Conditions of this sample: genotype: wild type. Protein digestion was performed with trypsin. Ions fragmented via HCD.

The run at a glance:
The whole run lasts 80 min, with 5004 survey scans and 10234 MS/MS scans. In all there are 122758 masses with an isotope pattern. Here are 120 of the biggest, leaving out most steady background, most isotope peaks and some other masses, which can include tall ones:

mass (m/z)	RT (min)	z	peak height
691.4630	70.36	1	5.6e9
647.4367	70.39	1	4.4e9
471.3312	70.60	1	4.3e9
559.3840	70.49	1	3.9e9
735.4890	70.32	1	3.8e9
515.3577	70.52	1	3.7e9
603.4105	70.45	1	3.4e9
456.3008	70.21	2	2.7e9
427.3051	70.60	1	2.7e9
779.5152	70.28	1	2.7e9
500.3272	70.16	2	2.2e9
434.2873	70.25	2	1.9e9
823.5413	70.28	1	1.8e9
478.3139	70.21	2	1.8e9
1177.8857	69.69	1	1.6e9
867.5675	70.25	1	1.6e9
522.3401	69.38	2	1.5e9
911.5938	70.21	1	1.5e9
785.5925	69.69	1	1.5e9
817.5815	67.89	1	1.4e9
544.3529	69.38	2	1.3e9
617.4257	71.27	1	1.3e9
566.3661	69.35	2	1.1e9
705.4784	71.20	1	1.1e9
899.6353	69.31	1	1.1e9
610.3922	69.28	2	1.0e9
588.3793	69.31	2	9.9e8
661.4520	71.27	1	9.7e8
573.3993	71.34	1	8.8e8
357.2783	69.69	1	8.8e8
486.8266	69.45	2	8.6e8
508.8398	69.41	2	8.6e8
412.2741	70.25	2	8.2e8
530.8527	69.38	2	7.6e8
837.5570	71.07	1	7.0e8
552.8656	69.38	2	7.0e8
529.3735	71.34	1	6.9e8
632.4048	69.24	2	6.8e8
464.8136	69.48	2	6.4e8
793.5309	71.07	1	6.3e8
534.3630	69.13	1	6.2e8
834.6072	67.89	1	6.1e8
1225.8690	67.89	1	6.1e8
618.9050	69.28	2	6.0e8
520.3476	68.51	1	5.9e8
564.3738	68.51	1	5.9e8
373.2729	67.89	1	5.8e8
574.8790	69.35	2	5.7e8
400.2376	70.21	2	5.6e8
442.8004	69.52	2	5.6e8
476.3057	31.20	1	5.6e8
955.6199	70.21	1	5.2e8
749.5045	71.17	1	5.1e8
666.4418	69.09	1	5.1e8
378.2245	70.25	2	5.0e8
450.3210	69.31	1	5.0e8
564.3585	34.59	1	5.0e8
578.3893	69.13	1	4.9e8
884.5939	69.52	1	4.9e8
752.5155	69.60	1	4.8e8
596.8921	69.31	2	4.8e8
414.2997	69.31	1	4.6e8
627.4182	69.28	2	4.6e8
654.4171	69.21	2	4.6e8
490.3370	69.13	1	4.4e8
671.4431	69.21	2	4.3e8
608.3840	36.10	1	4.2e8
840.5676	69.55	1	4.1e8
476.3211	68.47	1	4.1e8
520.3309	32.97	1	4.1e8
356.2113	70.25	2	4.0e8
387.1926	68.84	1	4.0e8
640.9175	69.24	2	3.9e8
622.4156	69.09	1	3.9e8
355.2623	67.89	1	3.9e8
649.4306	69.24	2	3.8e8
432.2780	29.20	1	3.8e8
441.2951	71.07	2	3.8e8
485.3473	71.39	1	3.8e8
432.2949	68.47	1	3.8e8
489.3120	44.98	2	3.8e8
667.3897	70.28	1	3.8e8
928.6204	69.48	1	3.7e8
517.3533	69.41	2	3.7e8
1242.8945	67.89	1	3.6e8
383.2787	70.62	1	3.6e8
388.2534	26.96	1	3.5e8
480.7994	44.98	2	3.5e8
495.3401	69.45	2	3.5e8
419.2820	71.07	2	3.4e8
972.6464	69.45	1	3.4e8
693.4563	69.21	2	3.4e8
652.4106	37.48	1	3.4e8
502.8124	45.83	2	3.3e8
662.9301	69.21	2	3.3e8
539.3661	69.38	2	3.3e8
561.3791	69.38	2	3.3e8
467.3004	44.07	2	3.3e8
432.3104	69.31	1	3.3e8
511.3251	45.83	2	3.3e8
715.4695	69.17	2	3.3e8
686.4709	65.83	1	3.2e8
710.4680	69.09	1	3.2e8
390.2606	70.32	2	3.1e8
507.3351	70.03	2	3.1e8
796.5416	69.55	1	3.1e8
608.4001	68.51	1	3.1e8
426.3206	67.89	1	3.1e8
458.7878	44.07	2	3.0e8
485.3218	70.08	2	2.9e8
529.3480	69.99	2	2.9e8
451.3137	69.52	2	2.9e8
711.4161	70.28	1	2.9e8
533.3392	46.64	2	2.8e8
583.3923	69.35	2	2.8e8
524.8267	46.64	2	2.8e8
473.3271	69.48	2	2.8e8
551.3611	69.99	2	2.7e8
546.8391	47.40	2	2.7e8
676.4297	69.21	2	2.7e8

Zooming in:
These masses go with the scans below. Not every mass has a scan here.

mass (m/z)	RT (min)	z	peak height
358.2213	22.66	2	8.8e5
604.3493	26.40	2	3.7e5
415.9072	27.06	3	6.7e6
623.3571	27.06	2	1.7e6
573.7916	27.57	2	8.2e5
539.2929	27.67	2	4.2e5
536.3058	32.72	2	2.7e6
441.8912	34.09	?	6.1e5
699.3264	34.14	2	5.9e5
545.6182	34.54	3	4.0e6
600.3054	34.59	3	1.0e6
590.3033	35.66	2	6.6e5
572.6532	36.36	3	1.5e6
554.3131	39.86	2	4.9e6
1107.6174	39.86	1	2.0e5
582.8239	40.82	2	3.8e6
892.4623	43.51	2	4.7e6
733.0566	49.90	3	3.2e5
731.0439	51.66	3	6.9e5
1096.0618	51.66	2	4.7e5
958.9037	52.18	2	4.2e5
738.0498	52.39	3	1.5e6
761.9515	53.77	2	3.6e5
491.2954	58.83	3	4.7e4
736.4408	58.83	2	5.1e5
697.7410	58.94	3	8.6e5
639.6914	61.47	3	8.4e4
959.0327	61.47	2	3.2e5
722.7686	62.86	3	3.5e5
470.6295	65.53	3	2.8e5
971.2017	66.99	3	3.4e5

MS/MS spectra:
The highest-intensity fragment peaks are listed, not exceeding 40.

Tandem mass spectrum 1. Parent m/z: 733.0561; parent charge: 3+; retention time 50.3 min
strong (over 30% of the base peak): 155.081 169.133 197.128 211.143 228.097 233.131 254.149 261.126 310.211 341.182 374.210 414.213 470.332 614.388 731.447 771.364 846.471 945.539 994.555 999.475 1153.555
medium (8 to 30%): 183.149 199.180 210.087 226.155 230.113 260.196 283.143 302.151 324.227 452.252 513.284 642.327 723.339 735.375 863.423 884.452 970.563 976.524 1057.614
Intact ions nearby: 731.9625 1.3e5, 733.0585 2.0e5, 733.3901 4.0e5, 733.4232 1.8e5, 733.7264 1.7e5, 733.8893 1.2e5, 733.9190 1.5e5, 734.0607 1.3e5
Ranking:
  LYHVEELDPGVVDNFPLLK	very high, 99%
Explained peaks:
254.149	internal PGV
260.196	y2
324.227	internal PLL
414.213	b3
470.332	y4
513.284	b4
642.327	b5
731.447	y6
771.364	b6
846.471	y7
884.452	b7
945.539	y8
999.475	b8
1153.555	b10

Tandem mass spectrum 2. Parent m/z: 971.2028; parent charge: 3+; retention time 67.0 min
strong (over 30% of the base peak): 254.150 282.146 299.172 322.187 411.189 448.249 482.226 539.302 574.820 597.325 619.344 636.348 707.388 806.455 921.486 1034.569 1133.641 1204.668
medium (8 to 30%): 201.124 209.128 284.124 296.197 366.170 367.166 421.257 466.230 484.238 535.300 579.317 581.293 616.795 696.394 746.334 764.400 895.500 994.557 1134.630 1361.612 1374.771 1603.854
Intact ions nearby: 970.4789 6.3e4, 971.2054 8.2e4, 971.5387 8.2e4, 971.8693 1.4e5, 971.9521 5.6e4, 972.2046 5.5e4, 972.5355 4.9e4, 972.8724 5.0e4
Ranking:
  [+57.0215]-IQPGETVLVTAAAGATGLAVIDVATNVFR	very low, 30%
Explained peaks:
201.124	internal TV
282.146	b2-NH3
284.124	internal PGE
299.172	b2
322.187	y2
421.257	y3
484.238	internal PGETV
535.300	y4
597.325	internal PGETVL
636.348	y5
707.388	y6
764.400	b7-H2O
806.455	y7
895.500	b8
921.486	y8
994.557	b9
1034.569	y9
1133.641	y10
1204.668	y11
1374.771	y13
1603.854	y16

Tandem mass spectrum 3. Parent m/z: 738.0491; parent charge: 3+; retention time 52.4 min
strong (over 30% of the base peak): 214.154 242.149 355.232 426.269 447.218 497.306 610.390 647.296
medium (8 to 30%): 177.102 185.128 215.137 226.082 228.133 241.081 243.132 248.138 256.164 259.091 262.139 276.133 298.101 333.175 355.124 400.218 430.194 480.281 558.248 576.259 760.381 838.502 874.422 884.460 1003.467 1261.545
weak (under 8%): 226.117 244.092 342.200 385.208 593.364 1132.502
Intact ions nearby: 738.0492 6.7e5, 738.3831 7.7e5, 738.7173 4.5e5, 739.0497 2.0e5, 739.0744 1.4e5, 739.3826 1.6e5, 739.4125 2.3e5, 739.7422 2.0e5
Ranking:
  [+57.0215]-IAIAALEVLEEENLAENADK	moderate, 75%
Explained peaks:
185.128	internal AI
214.154	a2
215.137	internal LE-CO
226.082	internal EN-H2O
228.133	internal NL
241.081	internal EE-H2O
242.149	b2
243.132	internal LE
244.092	internal EN
256.164	internal AIA
259.091	internal EE
262.139	y2
333.175	y3
342.200	internal LEV
355.232	b3
385.208	internal AALE
426.269	b4
430.194	y4-NH3
447.218	y4
497.306	b5
558.248	y5-H2O
576.259	y5
610.390	b6
647.296	y6
760.381	y7
838.502	b8
874.422	y8
1003.467	y9
1132.502	y10
1261.545	y11

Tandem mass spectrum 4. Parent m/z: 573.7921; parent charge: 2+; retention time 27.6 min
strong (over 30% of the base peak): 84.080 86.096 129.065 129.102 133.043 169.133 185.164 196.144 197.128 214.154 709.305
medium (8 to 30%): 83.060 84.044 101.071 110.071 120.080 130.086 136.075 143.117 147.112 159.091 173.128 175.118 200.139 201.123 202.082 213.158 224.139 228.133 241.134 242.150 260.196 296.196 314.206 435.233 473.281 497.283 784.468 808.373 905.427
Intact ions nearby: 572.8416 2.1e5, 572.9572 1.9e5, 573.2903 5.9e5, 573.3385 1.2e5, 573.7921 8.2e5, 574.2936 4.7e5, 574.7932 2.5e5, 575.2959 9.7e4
Ranking:
  QIPVNC[+57.0215]PYR	very high, 99%
Explained peaks:
84.044	Q-NH3 immonium
86.096	L/I immonium
101.071	a1
133.043	C(cam) immonium
136.075	Y immonium
175.118	y1
214.154	a2
224.139	b2-H2O
242.150	b2
435.233	y3
709.305	y5
808.373	y6
905.427	y7

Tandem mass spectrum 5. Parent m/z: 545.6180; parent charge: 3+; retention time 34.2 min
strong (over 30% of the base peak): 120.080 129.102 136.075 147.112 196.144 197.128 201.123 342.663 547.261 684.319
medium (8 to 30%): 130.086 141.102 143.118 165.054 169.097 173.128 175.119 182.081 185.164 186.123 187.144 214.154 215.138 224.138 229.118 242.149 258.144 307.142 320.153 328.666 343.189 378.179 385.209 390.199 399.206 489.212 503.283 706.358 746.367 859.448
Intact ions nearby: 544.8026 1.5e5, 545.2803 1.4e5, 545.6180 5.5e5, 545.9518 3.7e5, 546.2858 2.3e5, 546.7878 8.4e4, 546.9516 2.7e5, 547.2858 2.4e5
Ranking:
  QLFSDK[+57.0215]LNEINEK	very low, 35%
  QLFSD[+57.0215]KLNEINEK	very low, 30%
  [+57.0215]-QLFSDKLNEINEK	very low, 10%
Same sequence; the site is what is uncertain.
Explained peaks under the best match:
120.080	F immonium
129.102	y1-H2O
130.086	y1-NH3
147.112	y1
214.154	a2
224.138	b2-H2O
242.149	b2
258.144	y2-H2O
390.199	y3
503.283	y4
746.367	y6
859.448	y7

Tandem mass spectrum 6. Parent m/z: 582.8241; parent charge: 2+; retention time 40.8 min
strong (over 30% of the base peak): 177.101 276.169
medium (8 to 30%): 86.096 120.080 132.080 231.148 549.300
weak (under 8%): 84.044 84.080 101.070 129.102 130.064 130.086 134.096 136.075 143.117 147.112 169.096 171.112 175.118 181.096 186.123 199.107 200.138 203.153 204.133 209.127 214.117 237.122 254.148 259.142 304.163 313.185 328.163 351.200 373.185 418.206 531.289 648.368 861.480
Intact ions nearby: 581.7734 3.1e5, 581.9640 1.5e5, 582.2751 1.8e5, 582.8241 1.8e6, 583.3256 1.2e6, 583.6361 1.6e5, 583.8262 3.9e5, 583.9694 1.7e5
Ranking:
  [+57.0215]-FVNVVPTFGK	moderate, 75%
Explained peaks:
84.080	K-NH3 immonium
120.080	F immonium
129.102	y1-H2O
130.086	y1-NH3
147.112	y1
171.112	internal PT-CO
177.101	a1
181.096	internal PT-H2O
186.123	y2-H2O
199.107	internal PT
204.133	y2
214.117	internal VN
276.169	a2
304.163	b2
313.185	internal VNV
351.200	y3
418.206	b3
531.289	y5-H2O
549.300	y5
648.368	y6
861.480	y8

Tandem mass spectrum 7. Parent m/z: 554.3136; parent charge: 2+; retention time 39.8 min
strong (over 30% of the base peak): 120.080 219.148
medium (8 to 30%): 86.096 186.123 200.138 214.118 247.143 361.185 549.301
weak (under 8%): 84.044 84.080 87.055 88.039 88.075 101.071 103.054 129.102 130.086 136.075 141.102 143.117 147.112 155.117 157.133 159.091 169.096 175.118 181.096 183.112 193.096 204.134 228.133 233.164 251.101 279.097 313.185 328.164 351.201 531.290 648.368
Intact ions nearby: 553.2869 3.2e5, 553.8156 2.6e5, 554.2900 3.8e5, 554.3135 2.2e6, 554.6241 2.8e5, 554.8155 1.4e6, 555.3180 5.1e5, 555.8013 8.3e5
Ranking:
  FVNVVPTFGK	very high, 99%
Explained peaks:
84.080	K-NH3 immonium
87.055	N immonium
120.080	F immonium
129.102	y1-H2O
130.086	y1-NH3
147.112	y1
186.123	y2-H2O
204.134	y2
214.118	internal VN
219.148	a2
247.143	b2
313.185	internal VNV
351.201	y3
361.185	b3
531.290	y5-H2O
549.301	y5
648.368	y6

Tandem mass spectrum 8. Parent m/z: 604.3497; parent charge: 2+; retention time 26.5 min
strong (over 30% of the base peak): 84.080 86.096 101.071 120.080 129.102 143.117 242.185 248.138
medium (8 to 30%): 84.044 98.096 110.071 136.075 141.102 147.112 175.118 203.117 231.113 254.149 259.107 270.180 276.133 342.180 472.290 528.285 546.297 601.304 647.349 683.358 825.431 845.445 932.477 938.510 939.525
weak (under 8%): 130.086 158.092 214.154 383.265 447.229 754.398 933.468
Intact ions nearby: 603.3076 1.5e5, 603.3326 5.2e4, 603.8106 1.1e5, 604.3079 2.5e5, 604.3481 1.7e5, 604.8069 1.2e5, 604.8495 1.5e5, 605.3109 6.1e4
Ranking:
  [+57.0215]-VLIAAHGNSLR	low, 60%
Explained peaks:
86.096	L/I immonium
110.071	H immonium
129.102	a1
158.092	y1-NH3
175.118	y1
242.185	a2
270.180	b2
342.180	y6++
383.265	b3
528.285	y5-H2O
546.297	y5
683.358	y6
754.398	y7
825.431	y8
938.510	y9

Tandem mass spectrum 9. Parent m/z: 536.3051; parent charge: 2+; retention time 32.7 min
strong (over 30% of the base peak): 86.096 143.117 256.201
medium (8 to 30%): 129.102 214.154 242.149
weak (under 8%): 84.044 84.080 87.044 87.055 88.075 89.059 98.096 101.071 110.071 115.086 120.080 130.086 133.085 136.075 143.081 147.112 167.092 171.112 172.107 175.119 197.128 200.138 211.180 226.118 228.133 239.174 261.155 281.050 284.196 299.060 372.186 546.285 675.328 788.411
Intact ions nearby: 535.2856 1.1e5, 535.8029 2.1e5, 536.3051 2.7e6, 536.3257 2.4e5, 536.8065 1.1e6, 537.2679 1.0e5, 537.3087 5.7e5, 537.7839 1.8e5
Ranking:
  [+57.0215]-LLLEGVENK	moderate, 75%
Explained peaks:
84.044	E-H2O immonium
84.080	K-NH3 immonium
86.096	L/I immonium
87.055	N immonium
129.102	y1-H2O
130.086	y1-NH3
143.117	a1
147.112	y1
171.112	b1
256.201	a2
261.155	y2
284.196	b2
372.186	y3-H2O
546.285	y5
675.328	y6
788.411	y7

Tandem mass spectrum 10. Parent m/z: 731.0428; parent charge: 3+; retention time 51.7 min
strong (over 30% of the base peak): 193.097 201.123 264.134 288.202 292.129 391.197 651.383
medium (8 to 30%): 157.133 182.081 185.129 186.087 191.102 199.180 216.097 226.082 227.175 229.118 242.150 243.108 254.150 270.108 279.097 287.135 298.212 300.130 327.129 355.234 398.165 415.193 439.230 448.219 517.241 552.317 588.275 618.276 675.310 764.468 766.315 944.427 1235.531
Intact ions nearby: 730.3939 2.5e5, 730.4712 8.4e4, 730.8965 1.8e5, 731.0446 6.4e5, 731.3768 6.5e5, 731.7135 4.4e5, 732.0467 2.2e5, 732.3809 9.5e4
Ranking:
  [+57.0215]-YAVGSAC[+57.0215]IGGGQGIALIIQNTA	low, 40%
Explained peaks:
157.133	internal IA-CO
185.129	internal IA
186.087	internal GQ
191.102	y2
193.097	a1
199.180	internal LI-CO
216.097	internal NT
227.175	internal LI
242.150	internal IQ
243.108	internal QN
264.134	a2
287.135	y3-H2O
292.129	b2
298.212	internal IAL
300.130	internal GGGQ
355.234	internal IIQ
391.197	b3
415.193	y4-H2O
448.219	b4
517.241	b5-H2O
588.275	b6-H2O
766.315	b7
1235.531	b13

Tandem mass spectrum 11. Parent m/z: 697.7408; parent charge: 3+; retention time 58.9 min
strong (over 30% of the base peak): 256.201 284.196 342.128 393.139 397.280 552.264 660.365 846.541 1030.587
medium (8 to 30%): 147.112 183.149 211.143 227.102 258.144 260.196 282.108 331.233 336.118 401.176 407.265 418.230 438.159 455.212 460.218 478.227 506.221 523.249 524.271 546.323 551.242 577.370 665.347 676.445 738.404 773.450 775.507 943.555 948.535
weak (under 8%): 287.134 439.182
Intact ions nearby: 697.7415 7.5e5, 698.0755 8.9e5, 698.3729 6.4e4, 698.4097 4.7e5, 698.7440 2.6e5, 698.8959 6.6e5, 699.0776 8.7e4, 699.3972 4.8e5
Ranking:
  [+57.0215]-LLLPEDPLISGLLNSQALK	moderate, 70%
Explained peaks:
147.112	y1
183.149	internal LP-CO
211.143	internal LP
227.102	internal PE
256.201	a2
258.144	internal ISG
260.196	y2
284.196	b2
287.134	internal SQA
331.233	y3
342.128	internal PED
397.280	b3
401.176	internal NSQA
439.182	internal PEDP
455.212	internal LPED
546.323	y5
552.264	internal PEDPL
660.365	y6
665.347	internal PEDPLI
738.404	b6
773.450	y7
943.555	y9
948.535	b8
1030.587	y10

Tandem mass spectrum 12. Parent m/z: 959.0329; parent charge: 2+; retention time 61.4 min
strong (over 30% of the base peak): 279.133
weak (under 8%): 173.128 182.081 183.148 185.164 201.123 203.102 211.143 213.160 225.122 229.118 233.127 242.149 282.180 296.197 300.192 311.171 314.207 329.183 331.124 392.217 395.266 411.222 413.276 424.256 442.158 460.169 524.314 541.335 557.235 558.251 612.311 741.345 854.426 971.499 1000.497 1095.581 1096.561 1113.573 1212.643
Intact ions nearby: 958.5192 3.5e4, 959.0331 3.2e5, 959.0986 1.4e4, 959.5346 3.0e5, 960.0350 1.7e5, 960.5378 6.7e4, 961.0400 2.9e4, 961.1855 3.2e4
Ranking:
  LQSLVESQDLVISLLPY	very high, 99%
Explained peaks:
173.128	internal SL-CO
182.081	y1
183.148	internal LP-CO
185.164	internal LV-CO
201.123	internal SL
211.143	internal LP
213.160	internal LV
225.122	b2-NH3
229.118	internal VE
242.149	b2
279.133	y2
282.180	internal SLV-H2O
296.197	internal ISL-H2O
300.192	internal SLV
311.171	b3-H2O
314.207	internal ISL
329.183	b3
331.124	internal SQD
392.217	y3
413.276	internal LVIS
424.256	b4-H2O
460.169	internal ESQD
541.335	b5
1000.497	b9
1113.573	b10
1212.643	b11

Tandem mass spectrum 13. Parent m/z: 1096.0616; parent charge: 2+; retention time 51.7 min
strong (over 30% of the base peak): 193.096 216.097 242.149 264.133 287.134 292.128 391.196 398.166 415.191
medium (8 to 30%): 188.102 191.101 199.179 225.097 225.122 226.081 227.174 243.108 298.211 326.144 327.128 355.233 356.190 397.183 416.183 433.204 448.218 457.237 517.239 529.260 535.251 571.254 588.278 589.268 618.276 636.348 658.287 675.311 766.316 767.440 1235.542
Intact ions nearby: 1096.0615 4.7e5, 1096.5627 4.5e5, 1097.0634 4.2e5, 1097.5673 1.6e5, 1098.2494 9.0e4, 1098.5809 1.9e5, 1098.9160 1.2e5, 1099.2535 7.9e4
Ranking:
  [+57.0215]-YAVGSAC[+57.0215]IGGGQGIALIIQNTA	low, 40%
Explained peaks:
188.102	internal NT-CO
191.101	y2
193.096	a1
199.179	internal LI-CO
216.097	internal NT
227.174	internal LI
242.149	internal IQ
243.108	internal QN
264.133	a2
287.134	y3-H2O
292.128	b2
298.211	internal IAL
355.233	internal IIQ
356.190	internal IQN
391.196	b3
415.191	y4-H2O
433.204	y4
448.218	b4
457.237	internal IQNT
517.239	b5-H2O
529.260	y5-NH3
535.251	b5
588.278	b6-H2O
766.316	b7
1235.542	b13

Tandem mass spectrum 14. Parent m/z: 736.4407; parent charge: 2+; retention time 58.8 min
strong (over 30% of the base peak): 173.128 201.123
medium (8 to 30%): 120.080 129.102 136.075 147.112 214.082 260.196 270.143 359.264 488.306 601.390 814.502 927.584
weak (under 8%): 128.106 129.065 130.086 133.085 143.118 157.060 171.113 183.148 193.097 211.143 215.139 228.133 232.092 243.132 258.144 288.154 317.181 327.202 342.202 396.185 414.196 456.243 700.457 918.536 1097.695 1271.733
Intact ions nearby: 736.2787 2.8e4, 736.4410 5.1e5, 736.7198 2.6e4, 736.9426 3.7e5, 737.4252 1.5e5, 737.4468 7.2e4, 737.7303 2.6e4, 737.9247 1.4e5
Ranking:
  SLSSGLLNVLEVLK	very high, 99%
Explained peaks:
129.102	y1-H2O
130.086	y1-NH3
143.118	internal GL-CO
147.112	y1
171.113	internal GL
173.128	a2
201.123	b2
214.082	internal SSG-H2O
215.139	internal LE-CO
228.133	internal LN
232.092	internal SSG
243.132	internal LE
258.144	internal SGL
260.196	y2
270.143	b3-H2O
288.154	b3
327.202	internal LNV
342.202	internal VLE
359.264	y3
414.196	b5-H2O
456.243	internal NVLE
488.306	y4
601.390	y5
700.457	y6
814.502	y7
927.584	y8
1097.695	y10

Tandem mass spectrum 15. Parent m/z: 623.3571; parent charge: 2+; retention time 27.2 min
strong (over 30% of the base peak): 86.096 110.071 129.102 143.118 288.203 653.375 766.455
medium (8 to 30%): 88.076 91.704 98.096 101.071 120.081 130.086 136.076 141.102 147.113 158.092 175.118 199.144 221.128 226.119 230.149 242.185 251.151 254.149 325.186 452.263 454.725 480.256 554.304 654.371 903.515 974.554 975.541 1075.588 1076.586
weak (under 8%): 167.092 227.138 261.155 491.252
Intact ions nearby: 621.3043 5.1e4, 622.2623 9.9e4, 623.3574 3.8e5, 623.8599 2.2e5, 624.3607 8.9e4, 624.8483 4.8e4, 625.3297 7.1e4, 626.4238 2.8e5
Ranking:
  [+57.0215]-ITAHLVHELR	high, 85%
Explained peaks:
86.096	L/I immonium
110.071	H immonium
143.118	a1
158.092	y1-NH3
175.118	y1
251.151	internal HL
254.149	b2-H2O
288.203	y2
325.186	b3-H2O
452.263	y7++
480.256	b4
554.304	y4
653.375	y5
766.455	y6
903.515	y7
974.554	y8
1075.588	y9
1076.586	y9 iso1

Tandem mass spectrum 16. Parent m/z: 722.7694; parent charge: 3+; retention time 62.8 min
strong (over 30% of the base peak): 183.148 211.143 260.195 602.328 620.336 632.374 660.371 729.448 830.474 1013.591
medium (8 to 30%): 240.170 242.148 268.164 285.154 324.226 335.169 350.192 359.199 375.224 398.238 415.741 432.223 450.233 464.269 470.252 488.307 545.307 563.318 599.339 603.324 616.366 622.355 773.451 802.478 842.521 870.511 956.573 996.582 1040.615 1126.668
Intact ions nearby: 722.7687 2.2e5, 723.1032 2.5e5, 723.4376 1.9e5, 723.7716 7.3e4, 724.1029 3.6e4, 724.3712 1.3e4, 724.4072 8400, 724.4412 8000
Ranking: no peptide assigned

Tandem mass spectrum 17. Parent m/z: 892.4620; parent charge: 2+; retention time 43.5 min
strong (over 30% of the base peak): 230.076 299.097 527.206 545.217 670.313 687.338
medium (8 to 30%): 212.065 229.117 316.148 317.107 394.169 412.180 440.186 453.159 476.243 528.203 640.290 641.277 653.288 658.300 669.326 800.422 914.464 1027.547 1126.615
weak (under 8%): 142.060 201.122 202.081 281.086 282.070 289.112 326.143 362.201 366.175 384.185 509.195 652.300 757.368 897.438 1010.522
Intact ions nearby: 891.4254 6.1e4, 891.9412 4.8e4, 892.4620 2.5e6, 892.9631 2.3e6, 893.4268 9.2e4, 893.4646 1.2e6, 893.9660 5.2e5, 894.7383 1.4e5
Ranking:
  [+57.0215]-DGSIDLVINLPNNNTK	moderate, 70%
Explained peaks:
201.122	internal SI
202.081	a2
212.065	b2-H2O
229.117	internal ID
230.076	b2
289.112	a3
299.097	b3-H2O
316.148	internal SID
317.107	b3
326.143	internal PNN
362.201	y3
412.180	b4-H2O
440.186	internal PNNN
476.243	y4
527.206	b5-H2O
545.217	b5
640.290	b6-H2O
658.300	b6
669.326	y6-H2O
670.313	y6-NH3
687.338	y6
757.368	b7
800.422	y7
897.438	y8-NH3
914.464	y8
1010.522	y9-NH3
1027.547	y9
1126.615	y10

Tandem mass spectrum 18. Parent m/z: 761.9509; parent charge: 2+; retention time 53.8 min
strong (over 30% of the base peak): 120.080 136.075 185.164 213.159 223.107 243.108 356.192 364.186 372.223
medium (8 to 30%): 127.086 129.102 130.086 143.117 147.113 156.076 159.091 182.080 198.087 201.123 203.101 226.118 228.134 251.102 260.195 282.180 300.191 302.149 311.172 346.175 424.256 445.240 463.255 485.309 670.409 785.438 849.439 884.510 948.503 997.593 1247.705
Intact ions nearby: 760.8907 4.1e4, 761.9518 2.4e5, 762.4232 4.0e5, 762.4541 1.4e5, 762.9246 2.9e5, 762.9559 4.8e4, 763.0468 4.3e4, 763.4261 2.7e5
Ranking:
  [+57.0215]-ANLIASVLAQIPQK	low, 40%
Explained peaks:
129.102	y1-H2O
130.086	y1-NH3
147.113	y1
243.108	b2
282.180	internal SVL-H2O
300.191	internal SVL
356.192	b3
372.223	y3
485.309	y4

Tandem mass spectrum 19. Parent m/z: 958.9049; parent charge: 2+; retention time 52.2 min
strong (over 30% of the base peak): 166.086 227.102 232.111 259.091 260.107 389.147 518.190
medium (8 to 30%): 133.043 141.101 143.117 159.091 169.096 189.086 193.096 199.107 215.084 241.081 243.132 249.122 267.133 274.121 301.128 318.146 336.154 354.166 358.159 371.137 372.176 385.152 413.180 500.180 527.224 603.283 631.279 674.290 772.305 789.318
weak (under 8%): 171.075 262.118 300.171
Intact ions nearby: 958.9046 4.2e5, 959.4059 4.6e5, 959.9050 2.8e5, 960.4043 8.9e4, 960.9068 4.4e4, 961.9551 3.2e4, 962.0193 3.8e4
Ranking:
  C[+57.0215]VEELPEWNFDGSSTF	high, 90%
Explained peaks:
133.043	a1
159.091	W immonium
166.086	y1
171.075	internal ST-H2O
189.086	internal ST
199.107	internal PE-CO
227.102	internal PE
232.111	a2
241.081	internal EE-H2O
243.132	internal EL
249.122	y2-H2O
259.091	internal EE
260.107	b2
262.118	internal NF
267.133	y2
301.128	internal WN
336.154	y3-H2O
354.166	y3
358.159	internal VEE
371.137	b3-H2O
372.176	internal EEL
389.147	b3
413.180	internal PEW
500.180	b4-H2O
518.190	b4
527.224	internal PEWN
603.283	a5
631.279	b5
674.290	internal PEWNF
789.318	internal PEWNFD

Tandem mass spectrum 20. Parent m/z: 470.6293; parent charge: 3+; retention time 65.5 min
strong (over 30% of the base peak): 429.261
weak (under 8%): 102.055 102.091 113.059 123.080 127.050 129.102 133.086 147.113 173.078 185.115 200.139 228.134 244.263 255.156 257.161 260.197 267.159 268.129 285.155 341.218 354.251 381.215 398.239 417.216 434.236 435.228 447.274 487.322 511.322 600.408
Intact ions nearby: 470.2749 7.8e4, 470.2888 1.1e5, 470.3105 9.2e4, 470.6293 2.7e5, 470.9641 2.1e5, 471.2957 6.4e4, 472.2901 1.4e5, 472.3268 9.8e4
Ranking:
  [+57.0215]-NLLLAEVINIIK	moderate, 65%
Explained peaks:
102.055	E immonium
129.102	y1-H2O
147.113	y1
257.161	a2
260.197	y2
268.129	b2-NH3
285.155	b2
381.215	b3-NH3
398.239	b3
487.322	y4
511.322	b4
600.408	y5

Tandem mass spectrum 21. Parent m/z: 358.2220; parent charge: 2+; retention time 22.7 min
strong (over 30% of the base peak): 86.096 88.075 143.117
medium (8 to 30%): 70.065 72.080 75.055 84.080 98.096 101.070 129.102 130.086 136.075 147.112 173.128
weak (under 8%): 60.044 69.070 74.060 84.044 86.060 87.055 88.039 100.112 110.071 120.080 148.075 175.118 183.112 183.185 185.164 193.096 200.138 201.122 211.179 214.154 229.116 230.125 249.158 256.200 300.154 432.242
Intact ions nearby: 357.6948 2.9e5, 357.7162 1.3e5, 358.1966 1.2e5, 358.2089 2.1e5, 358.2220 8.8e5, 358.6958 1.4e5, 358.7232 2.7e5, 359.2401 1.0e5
Ranking: unassigned

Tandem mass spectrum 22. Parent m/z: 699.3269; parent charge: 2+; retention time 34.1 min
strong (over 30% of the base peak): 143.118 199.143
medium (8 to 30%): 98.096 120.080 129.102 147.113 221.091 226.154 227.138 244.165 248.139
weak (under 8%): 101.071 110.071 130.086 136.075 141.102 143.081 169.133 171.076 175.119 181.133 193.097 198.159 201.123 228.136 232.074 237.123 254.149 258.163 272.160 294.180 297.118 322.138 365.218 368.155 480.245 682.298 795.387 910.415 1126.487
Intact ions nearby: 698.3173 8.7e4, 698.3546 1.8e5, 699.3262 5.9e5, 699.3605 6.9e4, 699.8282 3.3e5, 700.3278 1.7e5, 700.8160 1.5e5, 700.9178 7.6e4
Ranking:
  [+57.0215]-LTSEDLSDDAFK	moderate, 70%
Explained peaks:
120.080	F immonium
129.102	y1-H2O
130.086	y1-NH3
143.118	a1
147.113	y1
201.123	internal LS
244.165	a2
254.149	b2-H2O
272.160	b2
294.180	y2
365.218	y3
480.245	y4
682.298	y6
795.387	y7
910.415	y8
1126.487	y10

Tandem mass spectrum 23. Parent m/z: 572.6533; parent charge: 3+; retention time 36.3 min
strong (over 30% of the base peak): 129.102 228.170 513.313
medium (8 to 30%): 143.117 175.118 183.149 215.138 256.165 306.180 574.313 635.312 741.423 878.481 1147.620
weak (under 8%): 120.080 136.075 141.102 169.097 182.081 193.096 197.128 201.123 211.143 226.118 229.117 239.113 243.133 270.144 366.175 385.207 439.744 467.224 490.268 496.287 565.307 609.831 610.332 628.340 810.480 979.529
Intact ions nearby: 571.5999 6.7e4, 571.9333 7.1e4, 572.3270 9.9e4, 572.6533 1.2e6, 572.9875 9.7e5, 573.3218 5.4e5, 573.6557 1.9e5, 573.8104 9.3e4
Ranking:
  [+57.0215]-VVEIAPATHLDPQLR	moderate, 70%
Explained peaks:
129.102	a1
141.102	internal AP-CO
169.097	internal AP
175.118	y1
201.123	internal VE-CO
215.138	internal EI-CO
226.118	internal PQ
228.170	a2
229.117	internal VE
239.113	internal TH
243.133	internal EI
256.165	b2
270.144	internal PAT
366.175	internal HLD
385.207	b3
439.744	y7++
467.224	internal THLD
490.268	y8++
496.287	y4-NH3
513.313	y4
565.307	y10-H2O++
574.313	y10++
609.831	y11++
610.332	y5-H2O
628.340	y5
635.312	internal PATHLD
741.423	y6
878.481	y7
979.529	y8
1147.620	y10

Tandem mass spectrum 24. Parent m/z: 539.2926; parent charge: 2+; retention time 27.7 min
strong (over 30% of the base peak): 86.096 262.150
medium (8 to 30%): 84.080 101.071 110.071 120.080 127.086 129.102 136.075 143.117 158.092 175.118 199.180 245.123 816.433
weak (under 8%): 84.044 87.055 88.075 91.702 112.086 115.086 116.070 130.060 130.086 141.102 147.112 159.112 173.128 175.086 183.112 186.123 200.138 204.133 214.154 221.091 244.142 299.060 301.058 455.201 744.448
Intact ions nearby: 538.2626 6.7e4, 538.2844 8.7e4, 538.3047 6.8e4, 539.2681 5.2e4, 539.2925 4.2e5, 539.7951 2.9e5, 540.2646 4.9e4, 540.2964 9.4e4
Ranking: no peptide assigned

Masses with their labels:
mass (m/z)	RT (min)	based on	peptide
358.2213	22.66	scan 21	unassigned
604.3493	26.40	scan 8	[+57.0215]-VLIAAHGNSLR (uncertain)
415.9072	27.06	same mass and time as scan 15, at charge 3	[+57.0215]-ITAHLVHELR
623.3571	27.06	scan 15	[+57.0215]-ITAHLVHELR
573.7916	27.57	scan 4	QIPVNC[+57.0215]PYR
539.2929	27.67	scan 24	unassigned
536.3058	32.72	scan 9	[+57.0215]-LLLEGVENK (uncertain)
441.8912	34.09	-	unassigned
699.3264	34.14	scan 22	[+57.0215]-LTSEDLSDDAFK (uncertain)
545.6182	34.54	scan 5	QLFSDK[+57.0215]LNEINEK (only a guess)
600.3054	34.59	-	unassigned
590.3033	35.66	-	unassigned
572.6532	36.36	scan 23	[+57.0215]-VVEIAPATHLDPQLR (uncertain)
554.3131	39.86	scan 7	FVNVVPTFGK
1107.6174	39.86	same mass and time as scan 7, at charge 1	FVNVVPTFGK
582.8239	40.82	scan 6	[+57.0215]-FVNVVPTFGK (uncertain)
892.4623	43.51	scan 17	[+57.0215]-DGSIDLVINLPNNNTK (uncertain)
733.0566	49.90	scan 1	LYHVEELDPGVVDNFPLLK
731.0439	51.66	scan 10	[+57.0215]-YAVGSAC[+57.0215]IGGGQGIALIIQNTA (only a guess)
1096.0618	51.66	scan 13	[+57.0215]-YAVGSAC[+57.0215]IGGGQGIALIIQNTA (only a guess)
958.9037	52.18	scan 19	C[+57.0215]VEELPEWNFDGSSTF
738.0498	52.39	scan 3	[+57.0215]-IAIAALEVLEEENLAENADK (uncertain)
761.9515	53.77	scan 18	[+57.0215]-ANLIASVLAQIPQK (only a guess)
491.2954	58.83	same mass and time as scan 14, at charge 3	SLSSGLLNVLEVLK
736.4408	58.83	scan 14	SLSSGLLNVLEVLK
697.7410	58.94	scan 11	[+57.0215]-LLLPEDPLISGLLNSQALK (uncertain)
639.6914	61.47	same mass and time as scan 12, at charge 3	LQSLVESQDLVISLLPY
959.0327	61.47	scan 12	LQSLVESQDLVISLLPY
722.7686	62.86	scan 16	unassigned
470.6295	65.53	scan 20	[+57.0215]-NLLLAEVINIIK (uncertain)
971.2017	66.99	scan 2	[+57.0215]-IQPGETVLVTAAAGATGLAVIDVATNVFR (only a guess)